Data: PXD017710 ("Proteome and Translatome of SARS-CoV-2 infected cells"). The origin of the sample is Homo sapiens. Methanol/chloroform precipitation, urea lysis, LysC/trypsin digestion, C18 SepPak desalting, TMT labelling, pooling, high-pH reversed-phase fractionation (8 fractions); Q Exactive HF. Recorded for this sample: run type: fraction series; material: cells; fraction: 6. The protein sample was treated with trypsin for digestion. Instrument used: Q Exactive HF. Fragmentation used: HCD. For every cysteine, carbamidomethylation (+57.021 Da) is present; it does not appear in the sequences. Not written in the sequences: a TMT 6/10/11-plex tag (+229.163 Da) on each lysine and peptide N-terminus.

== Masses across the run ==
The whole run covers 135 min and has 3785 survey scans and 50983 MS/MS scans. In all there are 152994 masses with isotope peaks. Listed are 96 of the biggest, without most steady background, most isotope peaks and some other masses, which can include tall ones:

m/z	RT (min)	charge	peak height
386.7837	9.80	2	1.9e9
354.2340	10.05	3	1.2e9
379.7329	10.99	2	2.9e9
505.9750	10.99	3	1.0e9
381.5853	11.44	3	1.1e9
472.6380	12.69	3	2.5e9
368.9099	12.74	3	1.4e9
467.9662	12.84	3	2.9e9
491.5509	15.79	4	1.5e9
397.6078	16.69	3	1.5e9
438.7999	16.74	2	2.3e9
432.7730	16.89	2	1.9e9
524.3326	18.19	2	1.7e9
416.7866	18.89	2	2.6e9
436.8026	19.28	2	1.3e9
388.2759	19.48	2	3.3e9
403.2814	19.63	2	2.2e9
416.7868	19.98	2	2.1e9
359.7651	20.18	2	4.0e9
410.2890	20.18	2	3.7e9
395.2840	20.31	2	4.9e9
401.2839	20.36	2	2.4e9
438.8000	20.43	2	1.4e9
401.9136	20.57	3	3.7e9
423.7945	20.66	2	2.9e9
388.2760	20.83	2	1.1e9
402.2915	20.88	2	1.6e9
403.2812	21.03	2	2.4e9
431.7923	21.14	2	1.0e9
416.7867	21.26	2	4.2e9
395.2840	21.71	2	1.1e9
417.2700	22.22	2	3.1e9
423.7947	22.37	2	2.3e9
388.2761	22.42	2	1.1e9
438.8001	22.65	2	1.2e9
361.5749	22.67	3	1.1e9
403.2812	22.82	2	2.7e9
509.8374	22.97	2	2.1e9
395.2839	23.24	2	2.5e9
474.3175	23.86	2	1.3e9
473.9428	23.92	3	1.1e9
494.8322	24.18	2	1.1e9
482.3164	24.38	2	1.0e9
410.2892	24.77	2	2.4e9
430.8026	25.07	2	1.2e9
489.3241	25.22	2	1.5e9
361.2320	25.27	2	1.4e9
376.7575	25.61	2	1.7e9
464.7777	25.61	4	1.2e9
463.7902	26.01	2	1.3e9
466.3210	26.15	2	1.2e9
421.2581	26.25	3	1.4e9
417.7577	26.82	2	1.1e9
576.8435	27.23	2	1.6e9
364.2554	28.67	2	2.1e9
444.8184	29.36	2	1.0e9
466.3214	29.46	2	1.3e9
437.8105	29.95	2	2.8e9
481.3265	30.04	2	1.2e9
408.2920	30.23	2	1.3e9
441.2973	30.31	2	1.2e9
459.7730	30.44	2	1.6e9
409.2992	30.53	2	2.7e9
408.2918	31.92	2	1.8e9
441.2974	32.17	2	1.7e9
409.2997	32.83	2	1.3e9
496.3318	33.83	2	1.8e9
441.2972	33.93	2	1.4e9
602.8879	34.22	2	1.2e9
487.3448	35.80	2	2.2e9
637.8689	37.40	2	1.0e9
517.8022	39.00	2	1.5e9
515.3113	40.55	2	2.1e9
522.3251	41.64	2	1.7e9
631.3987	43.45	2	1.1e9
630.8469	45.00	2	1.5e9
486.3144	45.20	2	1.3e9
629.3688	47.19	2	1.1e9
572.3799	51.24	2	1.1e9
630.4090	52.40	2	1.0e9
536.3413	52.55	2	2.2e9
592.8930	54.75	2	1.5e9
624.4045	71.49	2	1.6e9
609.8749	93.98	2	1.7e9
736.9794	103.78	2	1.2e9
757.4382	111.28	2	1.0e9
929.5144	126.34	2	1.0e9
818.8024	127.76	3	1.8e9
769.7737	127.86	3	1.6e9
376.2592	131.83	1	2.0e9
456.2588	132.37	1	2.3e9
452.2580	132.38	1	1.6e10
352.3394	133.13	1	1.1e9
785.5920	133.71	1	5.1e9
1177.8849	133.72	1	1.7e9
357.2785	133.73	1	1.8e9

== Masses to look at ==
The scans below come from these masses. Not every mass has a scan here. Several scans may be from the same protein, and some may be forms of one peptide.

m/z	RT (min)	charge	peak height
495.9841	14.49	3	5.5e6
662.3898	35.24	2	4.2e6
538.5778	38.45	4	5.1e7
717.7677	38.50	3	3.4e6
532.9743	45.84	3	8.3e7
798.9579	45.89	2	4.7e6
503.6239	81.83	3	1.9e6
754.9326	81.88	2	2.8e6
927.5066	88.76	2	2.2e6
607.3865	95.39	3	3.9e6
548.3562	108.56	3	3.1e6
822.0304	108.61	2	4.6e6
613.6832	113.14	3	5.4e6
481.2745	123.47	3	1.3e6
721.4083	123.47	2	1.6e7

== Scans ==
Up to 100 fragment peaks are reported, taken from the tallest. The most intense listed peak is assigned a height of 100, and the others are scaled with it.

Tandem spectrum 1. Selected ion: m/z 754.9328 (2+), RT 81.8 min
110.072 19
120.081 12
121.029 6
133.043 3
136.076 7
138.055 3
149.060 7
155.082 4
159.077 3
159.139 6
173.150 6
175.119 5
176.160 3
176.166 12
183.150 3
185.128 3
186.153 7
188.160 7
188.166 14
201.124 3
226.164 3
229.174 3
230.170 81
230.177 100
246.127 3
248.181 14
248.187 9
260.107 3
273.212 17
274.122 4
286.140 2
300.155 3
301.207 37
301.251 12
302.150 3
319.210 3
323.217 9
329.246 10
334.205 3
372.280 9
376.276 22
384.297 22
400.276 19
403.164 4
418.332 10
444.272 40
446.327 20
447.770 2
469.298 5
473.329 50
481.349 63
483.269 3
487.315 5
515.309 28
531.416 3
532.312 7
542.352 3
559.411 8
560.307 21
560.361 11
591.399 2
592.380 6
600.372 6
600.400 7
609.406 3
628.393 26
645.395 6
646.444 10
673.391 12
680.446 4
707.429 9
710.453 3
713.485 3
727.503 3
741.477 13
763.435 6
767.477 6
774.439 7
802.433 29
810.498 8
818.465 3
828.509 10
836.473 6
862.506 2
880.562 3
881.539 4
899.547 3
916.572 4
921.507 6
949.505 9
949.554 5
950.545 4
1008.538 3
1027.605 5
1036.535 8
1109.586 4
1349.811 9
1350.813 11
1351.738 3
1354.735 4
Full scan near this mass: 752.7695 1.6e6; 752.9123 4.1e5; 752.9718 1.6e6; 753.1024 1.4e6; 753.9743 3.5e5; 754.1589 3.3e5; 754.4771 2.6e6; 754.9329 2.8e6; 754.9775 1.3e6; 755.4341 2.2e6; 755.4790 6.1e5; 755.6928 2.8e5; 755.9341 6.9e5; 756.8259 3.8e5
Putative peptide: AVCLEFSPK [very strong]
Fragment matches:
y1 +K: 376.276
y2 +P: 473.329
y3 +S: 560.361
y4 +F: 707.429
y5 +E: 836.473
y6 +L: 949.554
y7 +C: 1109.586
b1 +A: 301.207
b2 +V: 400.276
b3 +C: 560.307
b4 +L: 673.391
b5 +E: 802.433
b6 +F: 949.505
b7 +S: 1036.535
y3-H2O: 542.352
y5-H2O: 818.465
a1: 273.212
a2: 372.280
a3: 532.312
a4: 645.395
a5: 774.439
a6: 921.507
a7: 1008.538
internal CLE: 403.164
imm. F: 120.081
imm. C(cam): 133.043
tag ion: 230.170

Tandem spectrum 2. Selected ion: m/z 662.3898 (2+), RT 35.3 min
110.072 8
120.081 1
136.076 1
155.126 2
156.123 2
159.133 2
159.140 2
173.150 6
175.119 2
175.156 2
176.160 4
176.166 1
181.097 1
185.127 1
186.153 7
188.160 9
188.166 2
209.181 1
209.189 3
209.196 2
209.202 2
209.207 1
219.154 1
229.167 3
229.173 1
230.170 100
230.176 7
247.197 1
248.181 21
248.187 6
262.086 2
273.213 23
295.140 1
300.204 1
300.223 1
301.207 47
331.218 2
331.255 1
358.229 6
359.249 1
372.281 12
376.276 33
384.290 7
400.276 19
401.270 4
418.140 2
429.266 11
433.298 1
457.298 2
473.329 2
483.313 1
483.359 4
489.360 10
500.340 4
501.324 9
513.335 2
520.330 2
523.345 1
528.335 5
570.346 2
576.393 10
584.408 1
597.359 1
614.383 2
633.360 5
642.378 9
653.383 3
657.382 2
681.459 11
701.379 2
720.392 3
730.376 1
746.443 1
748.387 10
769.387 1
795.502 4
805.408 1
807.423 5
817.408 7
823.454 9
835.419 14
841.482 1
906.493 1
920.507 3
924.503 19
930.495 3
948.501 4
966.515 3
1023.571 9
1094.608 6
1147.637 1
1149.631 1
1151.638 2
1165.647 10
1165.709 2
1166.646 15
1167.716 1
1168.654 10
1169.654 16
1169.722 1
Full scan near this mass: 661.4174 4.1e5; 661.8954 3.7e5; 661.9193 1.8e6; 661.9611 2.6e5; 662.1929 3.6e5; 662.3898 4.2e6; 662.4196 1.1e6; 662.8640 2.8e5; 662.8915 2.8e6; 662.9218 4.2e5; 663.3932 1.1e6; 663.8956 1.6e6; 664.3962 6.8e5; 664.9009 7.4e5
Putative peptide: AVTCSSIK [very strong]
Fragment matches:
y1 +K: 376.276
y2 +I: 489.360
y3 +S: 576.393
y5 +CS: 823.454
y6 +T: 924.503
y7 +V: 1023.571
b1 +A: 301.207
b2 +V: 400.276
b3 +T: 501.324
b5 +CS: 748.387
b6 +S: 835.419
b7 +I: 948.501
y1-NH3: 359.249
y6-H2O: 906.493
b3-H2O: 483.313
b5-H2O: 730.376
b6-H2O: 817.408
b7-H2O: 930.495
a1: 273.213
a2: 372.281
a3: 473.329
a5: 720.392
a6: 807.423
a7: 920.507
parent-H2O^2: 653.383
tag ion: 230.170

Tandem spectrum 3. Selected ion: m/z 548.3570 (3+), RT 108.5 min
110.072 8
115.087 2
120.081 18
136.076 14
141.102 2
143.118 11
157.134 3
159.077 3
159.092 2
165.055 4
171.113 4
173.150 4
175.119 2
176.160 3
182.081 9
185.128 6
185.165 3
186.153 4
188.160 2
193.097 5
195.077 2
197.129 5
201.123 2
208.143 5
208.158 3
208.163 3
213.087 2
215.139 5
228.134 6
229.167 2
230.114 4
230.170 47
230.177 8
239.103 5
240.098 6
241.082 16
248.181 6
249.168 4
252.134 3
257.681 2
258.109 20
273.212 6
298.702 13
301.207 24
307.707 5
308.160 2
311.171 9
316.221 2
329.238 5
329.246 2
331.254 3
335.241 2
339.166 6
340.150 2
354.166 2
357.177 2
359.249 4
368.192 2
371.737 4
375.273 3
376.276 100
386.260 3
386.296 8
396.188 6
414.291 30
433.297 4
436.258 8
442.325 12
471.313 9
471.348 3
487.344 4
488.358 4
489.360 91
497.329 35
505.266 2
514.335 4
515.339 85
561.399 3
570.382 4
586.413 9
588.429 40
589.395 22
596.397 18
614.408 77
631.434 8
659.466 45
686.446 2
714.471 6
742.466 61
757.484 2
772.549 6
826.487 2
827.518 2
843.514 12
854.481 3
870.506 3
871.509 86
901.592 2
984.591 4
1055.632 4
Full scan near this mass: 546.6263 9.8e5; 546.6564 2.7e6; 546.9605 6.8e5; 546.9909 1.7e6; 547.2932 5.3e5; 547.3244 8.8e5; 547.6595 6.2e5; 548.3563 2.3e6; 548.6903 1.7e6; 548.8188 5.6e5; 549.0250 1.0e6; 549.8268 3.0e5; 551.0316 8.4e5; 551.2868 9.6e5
Putative peptide: AITVQEIAVLK [very strong]
Fragment matches:
y1 +K: 376.276
y2 +L: 489.360
y3 +V: 588.429
y4 +A: 659.466
y5 +I: 772.549
y6 +E: 901.592
b1 +A: 301.207
b2 +I: 414.291
b3 +T: 515.339
b4 +V: 614.408
b5 +Q: 742.466
b6 +E: 871.509
b7 +I: 984.591
b8 +A: 1055.632
y1-NH3: 359.249
y2-H2O: 471.348
b3-H2O: 497.329
b4-H2O: 596.397
b6-NH3: 854.481
a1: 273.212
a2: 386.296
a3: 487.344
a4: 586.413
a5: 714.471
a6: 843.514
internal AV-CO: 143.118
internal IA-CO: 157.134
internal AV: 171.113
internal IA: 185.128
internal IT-H2O: 197.129
internal TV: 201.123
internal IT: 215.139
internal VQ: 228.134
internal QE-CO: 230.114
internal QE-H2O: 240.098
internal QE: 258.109
internal VQE-H2O: 339.166
internal VQE: 357.177
tag ion: 230.170

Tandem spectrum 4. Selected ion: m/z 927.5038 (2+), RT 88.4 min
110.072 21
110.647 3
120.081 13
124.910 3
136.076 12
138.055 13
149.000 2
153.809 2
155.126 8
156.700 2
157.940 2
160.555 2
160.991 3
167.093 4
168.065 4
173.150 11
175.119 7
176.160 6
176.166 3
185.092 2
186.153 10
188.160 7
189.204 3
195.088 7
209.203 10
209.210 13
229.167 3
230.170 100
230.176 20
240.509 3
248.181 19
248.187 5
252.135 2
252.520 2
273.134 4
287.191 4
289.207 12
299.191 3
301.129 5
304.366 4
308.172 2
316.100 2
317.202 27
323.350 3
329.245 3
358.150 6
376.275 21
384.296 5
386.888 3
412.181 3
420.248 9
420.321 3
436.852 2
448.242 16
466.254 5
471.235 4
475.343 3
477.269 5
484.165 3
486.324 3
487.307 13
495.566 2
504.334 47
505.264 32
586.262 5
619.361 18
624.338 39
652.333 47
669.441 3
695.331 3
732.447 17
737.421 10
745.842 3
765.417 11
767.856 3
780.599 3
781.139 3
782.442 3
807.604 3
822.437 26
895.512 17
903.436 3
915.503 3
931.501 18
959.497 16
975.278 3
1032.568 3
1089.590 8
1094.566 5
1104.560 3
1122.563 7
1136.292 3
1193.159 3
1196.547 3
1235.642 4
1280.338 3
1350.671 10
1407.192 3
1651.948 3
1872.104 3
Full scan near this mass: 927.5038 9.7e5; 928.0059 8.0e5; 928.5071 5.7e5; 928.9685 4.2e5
Putative peptide: SMGFIGHYLDQK [very strong]
Fragment matches:
y1 +K: 376.275
y2 +Q: 504.334
y3 +D: 619.361
y4 +L: 732.447
y5 +Y: 895.512
y6 +H: 1032.568
y7 +G: 1089.590
b1 +S: 317.202
b2 +M: 448.242
b3 +G: 505.264
b4 +F: 652.333
b5 +I: 765.417
b6 +G: 822.437
b7 +H: 959.497
b8 +Y: 1122.563
b9 +L: 1235.642
b10 +D: 1350.671
y2-H2O: 486.324
y2-NH3: 487.307
a1: 289.207
a2: 420.248
a3: 477.269
a4: 624.338
a5: 737.421
a7: 931.501
a8: 1094.566
internal GH-CO: 167.093
internal GH: 195.088
internal HY-CO: 273.134
internal HY: 301.129
internal IGH: 308.172
internal GHY: 358.150
internal IGHY: 471.235
imm. H: 110.072
imm. F: 120.081
imm. Y: 136.076
tag ion: 230.170

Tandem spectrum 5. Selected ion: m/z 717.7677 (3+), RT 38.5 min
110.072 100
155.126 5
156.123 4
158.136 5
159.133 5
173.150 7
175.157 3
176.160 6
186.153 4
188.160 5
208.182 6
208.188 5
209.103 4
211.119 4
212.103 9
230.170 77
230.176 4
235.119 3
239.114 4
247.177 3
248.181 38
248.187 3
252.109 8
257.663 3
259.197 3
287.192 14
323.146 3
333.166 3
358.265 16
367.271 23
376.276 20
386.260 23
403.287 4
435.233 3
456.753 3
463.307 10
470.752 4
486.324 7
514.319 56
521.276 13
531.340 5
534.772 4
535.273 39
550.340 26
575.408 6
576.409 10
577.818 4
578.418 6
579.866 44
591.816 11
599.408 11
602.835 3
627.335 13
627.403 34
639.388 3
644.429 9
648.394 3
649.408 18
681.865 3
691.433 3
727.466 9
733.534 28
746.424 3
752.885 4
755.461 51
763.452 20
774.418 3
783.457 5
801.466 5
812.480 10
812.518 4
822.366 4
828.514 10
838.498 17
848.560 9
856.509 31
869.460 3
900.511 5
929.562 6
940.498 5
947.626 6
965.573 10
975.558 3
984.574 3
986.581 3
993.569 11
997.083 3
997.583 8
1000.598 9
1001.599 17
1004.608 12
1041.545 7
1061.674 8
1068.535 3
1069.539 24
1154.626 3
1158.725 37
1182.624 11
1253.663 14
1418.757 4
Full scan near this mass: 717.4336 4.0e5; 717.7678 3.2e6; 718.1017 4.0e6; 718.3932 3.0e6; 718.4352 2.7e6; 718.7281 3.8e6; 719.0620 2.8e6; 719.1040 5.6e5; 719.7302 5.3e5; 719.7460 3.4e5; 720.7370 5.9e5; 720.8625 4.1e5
Putative peptide: GVQLQTHPNVDKK [very strong]
Fragment matches:
y1 +K: 376.276
y2 +K: 733.534
y2^2: 367.271
y3 +D: 848.560
y4 +V: 947.626
y5 +N: 1061.674
y5^2: 531.340
y6 +P: 1158.725
y6^2: 579.866
y7^2 +H: 648.394
b1 +G: 287.192
b2 +V: 386.260
b3 +Q: 514.319
b4 +L: 627.403
b5 +Q: 755.461
b6 +T: 856.509
b7 +H: 993.569
b9^2 +PN: 602.835
b11 +VD: 1418.757
y7-H2O^2: 639.388
b6-H2O: 838.498
b7-H2O: 975.558
a1: 259.197
a2: 358.265
a3: 486.324
a4: 599.408
a5: 727.466
a6: 828.514
a7: 965.573
internal TH-CO: 211.119
internal PN: 212.103
internal HP: 235.119
internal TH: 239.114
internal PNVDK: 783.457
imm. H: 110.072
tag ion: 230.170

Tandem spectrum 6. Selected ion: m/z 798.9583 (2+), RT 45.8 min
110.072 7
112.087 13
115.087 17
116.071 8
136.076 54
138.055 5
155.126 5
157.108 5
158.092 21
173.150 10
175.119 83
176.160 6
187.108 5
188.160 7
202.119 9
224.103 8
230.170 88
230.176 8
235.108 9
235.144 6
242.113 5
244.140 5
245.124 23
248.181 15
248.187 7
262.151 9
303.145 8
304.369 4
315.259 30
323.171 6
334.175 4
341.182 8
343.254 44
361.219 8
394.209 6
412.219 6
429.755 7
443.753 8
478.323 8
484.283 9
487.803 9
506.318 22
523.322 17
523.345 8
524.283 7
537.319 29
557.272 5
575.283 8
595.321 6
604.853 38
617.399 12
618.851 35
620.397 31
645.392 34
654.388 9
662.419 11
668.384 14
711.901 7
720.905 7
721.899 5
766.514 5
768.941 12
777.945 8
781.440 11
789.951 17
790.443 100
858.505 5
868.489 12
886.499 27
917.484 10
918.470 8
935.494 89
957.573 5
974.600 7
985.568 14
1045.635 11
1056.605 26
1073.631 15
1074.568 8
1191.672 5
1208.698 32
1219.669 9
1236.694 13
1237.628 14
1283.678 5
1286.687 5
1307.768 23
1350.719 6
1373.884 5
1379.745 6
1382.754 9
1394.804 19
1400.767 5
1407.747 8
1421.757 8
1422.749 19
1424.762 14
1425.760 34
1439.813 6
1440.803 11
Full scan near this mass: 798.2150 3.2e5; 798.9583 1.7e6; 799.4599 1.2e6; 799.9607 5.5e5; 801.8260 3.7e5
Putative peptide: LYRPGSVAYVSR [very strong]
Fragment matches:
y1 +R: 175.119
y2 +S: 262.151
y3 +V: 361.219
y4 +Y: 524.283
y5 +A: 595.321
y9: 935.494
b1 +L: 343.254
b2 +Y: 506.318
b3 +R: 662.419
b8: 1073.631
b8^2: 537.319
b9 +Y: 1236.694
b9^2: 618.851
b10^2 +V: 668.384
b11^2 +S: 711.901
y1-H2O: 157.108
y1-NH3: 158.092
y2-H2O: 244.140
y2-NH3: 245.124
y9-H2O: 917.484
y9-NH3: 918.470
y10-NH3: 1074.568
y11-NH3: 1237.628
b3-NH3: 645.392
b6-NH3: 886.499
b6-NH3^2: 443.753
b7-NH3: 985.568
b8-NH3: 1056.605
b9-NH3: 1219.669
a1: 315.259
a2: 478.323
a8: 1045.635
a9: 1208.698
parent-H2O^2: 789.951
parent-NH3^2: 790.443
internal SV: 187.108
internal PGS-H2O: 224.103
internal AY: 235.108
internal PGS: 242.113
internal VAY: 334.175
internal PGSV: 341.182
internal PGSVA: 412.219
internal PGSVAY: 575.283
imm. R-NH3: 112.087
imm. Y: 136.076
tag ion: 230.170

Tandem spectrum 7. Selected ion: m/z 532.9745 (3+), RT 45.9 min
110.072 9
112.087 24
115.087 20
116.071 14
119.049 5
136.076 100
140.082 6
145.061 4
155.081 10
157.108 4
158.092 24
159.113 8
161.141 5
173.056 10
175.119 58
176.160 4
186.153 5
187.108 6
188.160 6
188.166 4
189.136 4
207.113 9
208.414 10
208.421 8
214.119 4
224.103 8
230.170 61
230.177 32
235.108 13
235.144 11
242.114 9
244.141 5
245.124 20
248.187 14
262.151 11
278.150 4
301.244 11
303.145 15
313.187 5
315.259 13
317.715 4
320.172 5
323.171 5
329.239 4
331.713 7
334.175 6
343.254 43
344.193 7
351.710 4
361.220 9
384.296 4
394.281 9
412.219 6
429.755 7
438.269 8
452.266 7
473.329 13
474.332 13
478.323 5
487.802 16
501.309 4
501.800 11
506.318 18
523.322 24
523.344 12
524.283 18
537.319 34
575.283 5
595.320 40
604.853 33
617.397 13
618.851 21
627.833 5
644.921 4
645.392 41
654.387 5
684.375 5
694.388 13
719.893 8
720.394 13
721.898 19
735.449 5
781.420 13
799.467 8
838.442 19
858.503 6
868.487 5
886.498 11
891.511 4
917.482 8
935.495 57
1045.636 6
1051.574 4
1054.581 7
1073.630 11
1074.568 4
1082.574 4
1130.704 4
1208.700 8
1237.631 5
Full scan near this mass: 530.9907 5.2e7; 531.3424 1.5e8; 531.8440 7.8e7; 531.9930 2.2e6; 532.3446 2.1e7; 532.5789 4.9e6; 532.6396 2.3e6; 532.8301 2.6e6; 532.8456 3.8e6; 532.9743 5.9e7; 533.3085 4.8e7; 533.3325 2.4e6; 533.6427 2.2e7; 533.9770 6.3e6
The same neutral mass as scan 6, at another charge and at about the same time. Recurring here: that scan's b8^2, b9^2, y1, y2, y3, y4, y5 and y9.
Putative peptide: LYRPGSVAYVSR [very strong]
Fragment matches:
y1 +R: 175.119
y2 +S: 262.151
y3 +V: 361.220
y4 +Y: 524.283
y5 +A: 595.320
y6 +V: 694.388
y7 +S: 781.420
y8 +G: 838.442
y9 +P: 935.495
y11^2 +YR: 627.833
b1 +L: 343.254
b2 +Y: 506.318
b3^2 +R: 331.713
b6^2 +PGS: 452.266
b7^2 +V: 501.800
b8 +A: 1073.630
b8^2: 537.319
b9^2 +Y: 618.851
y1-H2O: 157.108
y1-NH3: 158.092
y2-H2O: 244.141
y2-NH3: 245.124
y3-NH3: 344.193
y9-H2O: 917.482
y10-NH3: 1074.568
y11-NH3: 1237.631
b3-NH3: 645.392
b5-NH3: 799.467
b6-NH3: 886.498
a1: 315.259
a2: 478.323
a8: 1045.636
internal GS: 145.061
internal PG: 155.081
internal SV-CO: 159.113
internal SV: 187.108
internal AY-CO: 207.113
internal PGS-H2O: 224.103
internal AY: 235.108
internal PGS: 242.114
internal YR: 320.172
internal VAY: 334.175
internal PGSVA: 412.219
internal PGSVAY: 575.283
imm. R-NH3: 112.087
imm. Y: 136.076
tag ion: 230.170

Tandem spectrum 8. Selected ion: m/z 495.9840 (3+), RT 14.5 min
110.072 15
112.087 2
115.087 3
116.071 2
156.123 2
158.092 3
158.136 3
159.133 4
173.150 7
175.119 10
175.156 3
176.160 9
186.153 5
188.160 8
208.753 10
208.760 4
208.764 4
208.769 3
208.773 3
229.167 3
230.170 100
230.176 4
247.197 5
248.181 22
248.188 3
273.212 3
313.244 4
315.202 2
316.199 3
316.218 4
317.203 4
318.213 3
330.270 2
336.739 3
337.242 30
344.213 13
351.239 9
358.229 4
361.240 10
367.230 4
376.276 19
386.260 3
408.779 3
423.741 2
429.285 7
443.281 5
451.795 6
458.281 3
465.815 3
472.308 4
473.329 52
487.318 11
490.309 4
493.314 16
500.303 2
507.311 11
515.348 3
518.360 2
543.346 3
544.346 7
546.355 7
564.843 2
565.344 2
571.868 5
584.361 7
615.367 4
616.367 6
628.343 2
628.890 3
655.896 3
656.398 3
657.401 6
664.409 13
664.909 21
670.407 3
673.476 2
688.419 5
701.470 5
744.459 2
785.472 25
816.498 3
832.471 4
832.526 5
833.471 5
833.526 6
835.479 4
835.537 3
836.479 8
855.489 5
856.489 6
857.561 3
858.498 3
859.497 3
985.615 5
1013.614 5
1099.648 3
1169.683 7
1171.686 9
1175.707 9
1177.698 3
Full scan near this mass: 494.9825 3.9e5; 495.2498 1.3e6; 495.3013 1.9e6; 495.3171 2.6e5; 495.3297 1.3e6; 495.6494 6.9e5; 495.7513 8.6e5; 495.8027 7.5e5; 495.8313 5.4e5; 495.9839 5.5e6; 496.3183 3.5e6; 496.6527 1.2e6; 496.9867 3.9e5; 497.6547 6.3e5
Putative peptide: NKPSQPK [very strong]
Fragment matches:
y1 +K: 376.276
y2 +P: 473.329
y4 +SQ: 688.419
y5 +P: 785.472
y6^2 +K: 571.868
b1 +N: 344.213
b2 +K: 701.470
b2^2: 351.239
b4^2 +PS: 443.281
b5 +Q: 1013.614
b5^2: 507.311
y3-NH3: 584.361
y4-H2O: 670.407
a1: 316.218
a2: 673.476
a5: 985.615
parent-NH3^3: 490.309
tag ion: 230.170

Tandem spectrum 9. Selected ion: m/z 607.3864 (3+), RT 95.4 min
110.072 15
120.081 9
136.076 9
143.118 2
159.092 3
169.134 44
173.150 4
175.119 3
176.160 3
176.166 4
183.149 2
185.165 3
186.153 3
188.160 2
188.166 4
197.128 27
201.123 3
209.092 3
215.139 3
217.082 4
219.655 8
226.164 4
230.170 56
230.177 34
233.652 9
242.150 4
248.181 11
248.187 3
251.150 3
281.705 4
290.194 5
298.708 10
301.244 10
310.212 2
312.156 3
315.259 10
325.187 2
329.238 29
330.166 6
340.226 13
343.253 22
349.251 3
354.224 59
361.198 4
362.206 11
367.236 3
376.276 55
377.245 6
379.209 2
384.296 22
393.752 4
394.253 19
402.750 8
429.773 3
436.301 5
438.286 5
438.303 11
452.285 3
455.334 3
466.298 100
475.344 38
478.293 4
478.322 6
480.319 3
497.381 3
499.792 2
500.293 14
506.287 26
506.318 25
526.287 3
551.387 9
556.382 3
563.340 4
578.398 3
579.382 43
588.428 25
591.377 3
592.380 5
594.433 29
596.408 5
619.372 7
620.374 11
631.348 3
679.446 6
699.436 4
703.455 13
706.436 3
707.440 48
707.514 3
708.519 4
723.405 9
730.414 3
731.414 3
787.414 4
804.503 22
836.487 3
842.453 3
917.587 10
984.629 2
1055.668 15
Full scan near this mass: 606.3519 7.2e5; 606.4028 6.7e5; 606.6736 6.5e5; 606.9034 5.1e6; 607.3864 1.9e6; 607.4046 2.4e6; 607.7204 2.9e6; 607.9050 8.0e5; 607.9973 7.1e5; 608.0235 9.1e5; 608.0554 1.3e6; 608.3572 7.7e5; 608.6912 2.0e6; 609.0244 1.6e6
Putative peptide: VHIQPVITDLVK [very strong]
Fragment matches:
y1 +K: 376.276
y2 +V: 475.344
y3 +L: 588.428
y4 +D: 703.455
y6 +IT: 917.587
b1 +V: 329.238
b2 +H: 466.298
b2^2: 233.652
b3 +I: 579.382
b3^2: 290.194
b4 +Q: 707.440
b4^2: 354.224
b5^2 +P: 402.750
b6^2 +V: 452.285
a1: 301.244
a2: 438.303
a3: 551.387
a4: 679.446
internal PV-CO: 169.134
internal PV: 197.128
internal IT: 215.139
internal TD: 217.082
internal IQ: 242.150
internal HI: 251.150
internal PVI: 310.212
internal ITD-H2O: 312.156
internal QPV: 325.187
internal ITD: 330.166
internal HIQ: 379.209
internal PVITD: 526.287
imm. H: 110.072
tag ion: 230.170

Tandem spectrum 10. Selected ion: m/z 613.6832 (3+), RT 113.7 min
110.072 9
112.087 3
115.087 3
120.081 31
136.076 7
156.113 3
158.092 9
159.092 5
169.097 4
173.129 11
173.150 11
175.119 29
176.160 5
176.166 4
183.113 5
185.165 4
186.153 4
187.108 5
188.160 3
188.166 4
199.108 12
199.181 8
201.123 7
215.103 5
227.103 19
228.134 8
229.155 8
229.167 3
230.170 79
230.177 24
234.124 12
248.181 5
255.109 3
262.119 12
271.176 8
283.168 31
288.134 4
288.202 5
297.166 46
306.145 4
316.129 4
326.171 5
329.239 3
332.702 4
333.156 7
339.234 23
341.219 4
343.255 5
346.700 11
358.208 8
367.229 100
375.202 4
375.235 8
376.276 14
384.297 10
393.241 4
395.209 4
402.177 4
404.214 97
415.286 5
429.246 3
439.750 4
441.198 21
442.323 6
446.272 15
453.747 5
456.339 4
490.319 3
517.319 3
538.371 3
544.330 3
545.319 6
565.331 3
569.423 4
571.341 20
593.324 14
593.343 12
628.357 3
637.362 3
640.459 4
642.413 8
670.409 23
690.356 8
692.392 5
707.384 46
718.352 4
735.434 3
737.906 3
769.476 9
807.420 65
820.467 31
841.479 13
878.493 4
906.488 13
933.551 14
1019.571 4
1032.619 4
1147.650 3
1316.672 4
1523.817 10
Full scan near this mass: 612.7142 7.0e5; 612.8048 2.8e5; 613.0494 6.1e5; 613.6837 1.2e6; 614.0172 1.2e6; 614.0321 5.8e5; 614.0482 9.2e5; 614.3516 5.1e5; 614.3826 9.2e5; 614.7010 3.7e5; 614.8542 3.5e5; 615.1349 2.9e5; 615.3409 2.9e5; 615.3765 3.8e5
Putative peptide: HPEVDVLINFASLR [very strong]
Fragment matches:
y1 +R: 175.119
y2 +L: 288.202
y3 +S: 375.235
y4 +A: 446.272
y5 +F: 593.343
y6 +N: 707.384
y7 +I: 820.467
y8 +L: 933.551
y9 +V: 1032.619
y10 +D: 1147.650
b1 +H: 367.229
b3 +PE: 593.324
b3^2: 297.166
b4 +V: 692.392
b4^2: 346.700
b5 +D: 807.420
b5^2: 404.214
b6 +V: 906.488
b6^2: 453.747
b7 +L: 1019.571
y1-NH3: 158.092
y2-NH3: 271.176
y3-NH3: 358.208
y4-NH3: 429.246
y6-NH3: 690.356
b5-H2O^2: 395.209
a1: 339.234
a3: 565.331
a6: 878.493
internal SL-CO: 173.129
internal SL-H2O: 183.113
internal VD-CO: 187.108
internal PE-CO: 199.108
internal SL: 201.123
internal VD: 215.103
internal PE: 227.103
internal IN: 228.134
internal NF-CO: 234.124
internal NF: 262.119
internal FAS-H2O: 288.134
internal FAS: 306.145
internal PEV: 326.171
internal NFA: 333.156
internal LIN: 341.219
internal INF: 375.202
internal PEVD: 441.198
imm. H: 110.072
imm. R-NH3: 112.087
imm. F: 120.081
tag ion: 230.170

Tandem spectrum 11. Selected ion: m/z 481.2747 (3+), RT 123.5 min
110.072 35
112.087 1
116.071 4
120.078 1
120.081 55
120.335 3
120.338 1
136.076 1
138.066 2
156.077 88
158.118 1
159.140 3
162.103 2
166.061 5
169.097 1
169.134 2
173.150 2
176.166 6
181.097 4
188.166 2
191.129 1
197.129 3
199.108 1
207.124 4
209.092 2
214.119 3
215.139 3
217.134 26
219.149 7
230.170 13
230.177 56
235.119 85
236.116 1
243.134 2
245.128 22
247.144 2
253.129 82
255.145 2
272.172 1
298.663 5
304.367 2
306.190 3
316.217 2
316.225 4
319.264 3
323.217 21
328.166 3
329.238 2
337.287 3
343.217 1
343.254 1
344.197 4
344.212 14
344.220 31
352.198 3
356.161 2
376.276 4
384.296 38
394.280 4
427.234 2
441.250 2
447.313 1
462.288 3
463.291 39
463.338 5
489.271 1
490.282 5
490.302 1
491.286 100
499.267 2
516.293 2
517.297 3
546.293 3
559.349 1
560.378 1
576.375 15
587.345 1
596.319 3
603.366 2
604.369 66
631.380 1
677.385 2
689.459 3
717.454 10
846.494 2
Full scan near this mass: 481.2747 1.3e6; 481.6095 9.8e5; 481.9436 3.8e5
Putative peptide: NFLIEPFVPH [very strong]
Fragment matches:
y1 +H: 156.077
y2 +P: 253.129
y3 +V: 352.198
y4 +F: 499.267
y5 +P: 596.319
y5^2: 298.663
b1 +N: 344.212
b2 +F: 491.286
b3 +L: 604.369
b4 +I: 717.454
b5 +E: 846.494
y1-H2O: 138.066
y2-H2O: 235.119
b3-NH3: 587.345
a1: 316.217
a2: 463.291
a3: 576.375
a4: 689.459
internal VP-CO: 169.134
internal VP: 197.129
internal IE-CO: 215.139
internal PF-CO: 217.134
internal FV-CO: 219.149
internal IE: 243.134
internal PF: 245.128
internal FV: 247.144
internal PFV: 344.197
internal PFVP: 441.250
imm. H: 110.072
imm. F: 120.081
tag ion: 230.170

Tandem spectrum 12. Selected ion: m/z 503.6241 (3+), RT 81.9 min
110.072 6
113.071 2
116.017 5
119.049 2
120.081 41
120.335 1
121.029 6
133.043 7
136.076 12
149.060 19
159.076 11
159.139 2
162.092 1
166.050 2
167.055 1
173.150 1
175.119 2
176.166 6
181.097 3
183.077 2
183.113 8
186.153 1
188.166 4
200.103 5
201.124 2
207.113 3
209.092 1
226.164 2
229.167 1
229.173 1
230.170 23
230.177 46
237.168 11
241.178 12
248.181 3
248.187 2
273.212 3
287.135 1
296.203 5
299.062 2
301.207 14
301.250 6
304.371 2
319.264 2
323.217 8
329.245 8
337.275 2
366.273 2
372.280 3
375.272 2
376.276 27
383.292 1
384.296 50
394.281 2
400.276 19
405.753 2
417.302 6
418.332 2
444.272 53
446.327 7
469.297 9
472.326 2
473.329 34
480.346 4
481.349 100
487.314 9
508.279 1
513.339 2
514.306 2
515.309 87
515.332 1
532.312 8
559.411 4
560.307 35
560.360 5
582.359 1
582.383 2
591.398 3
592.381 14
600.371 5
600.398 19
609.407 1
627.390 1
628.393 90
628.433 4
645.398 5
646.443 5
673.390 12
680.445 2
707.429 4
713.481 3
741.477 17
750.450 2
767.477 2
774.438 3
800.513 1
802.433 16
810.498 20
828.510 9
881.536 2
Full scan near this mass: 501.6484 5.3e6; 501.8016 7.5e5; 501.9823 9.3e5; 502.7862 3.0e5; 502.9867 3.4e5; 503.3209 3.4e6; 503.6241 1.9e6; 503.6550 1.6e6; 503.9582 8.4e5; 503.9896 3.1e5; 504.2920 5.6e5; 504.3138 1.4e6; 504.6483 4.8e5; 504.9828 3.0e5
Same neutral mass as scan 1, in a different charge state and at about the same time. Recurring here: scan 1's b2, b3, b4, b5, y1, y2, y3 and y4.
Putative peptide: AVCLEFSPK [very strong]
Fragment matches:
y1 +K: 376.276
y2 +P: 473.329
y2^2: 237.168
y3 +S: 560.360
y4 +F: 707.429
b1 +A: 301.207
b2 +V: 400.276
b3 +C: 560.307
b4 +L: 673.390
b5 +E: 802.433
a1: 273.212
a2: 372.280
a3: 532.312
a4: 645.398
a5: 774.438
imm. F: 120.081
imm. C(cam): 133.043
tag ion: 230.170

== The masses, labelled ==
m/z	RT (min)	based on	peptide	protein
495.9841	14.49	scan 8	NKPSQPK	AKAP13
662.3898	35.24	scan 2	AVTCSSIK	AKAP13
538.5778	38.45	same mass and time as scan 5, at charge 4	GVQLQTHPNVDKK	ARCN1
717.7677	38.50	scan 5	GVQLQTHPNVDKK	ARCN1
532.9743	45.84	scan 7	LYRPGSVAYVSR	ACLY
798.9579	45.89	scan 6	LYRPGSVAYVSR	ACLY
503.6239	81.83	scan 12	AVCLEFSPK	EIF2A
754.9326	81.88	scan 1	AVCLEFSPK	EIF2A
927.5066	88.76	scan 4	SMGFIGHYLDQK	ACLY
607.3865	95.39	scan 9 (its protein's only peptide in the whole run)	VHIQPVITDLVK	HEMK2 (rests on one peptide)
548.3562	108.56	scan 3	AITVQEIAVLK	PUS7
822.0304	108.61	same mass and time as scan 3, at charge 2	AITVQEIAVLK	PUS7
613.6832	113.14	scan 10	HPEVDVLINFASLR	ACLY
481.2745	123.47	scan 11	NFLIEPFVPH	ACLY
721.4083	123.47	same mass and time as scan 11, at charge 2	NFLIEPFVPH	ACLY

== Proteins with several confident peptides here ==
- Scans 2 and 8: 2 peptides of A-kinase anchor protein 13 (AKAP13, Q12802). These scans cover residues 931-938 and 1865-1871 of its 2813 residues.
- Scans 4, 6, 7, 10 and 11: 4 peptides of ATP-citrate synthase (ACLY, P53396). These scans cover residues 104-113, 563-576, 651-662 and 1066-1077 of its 1101 residues.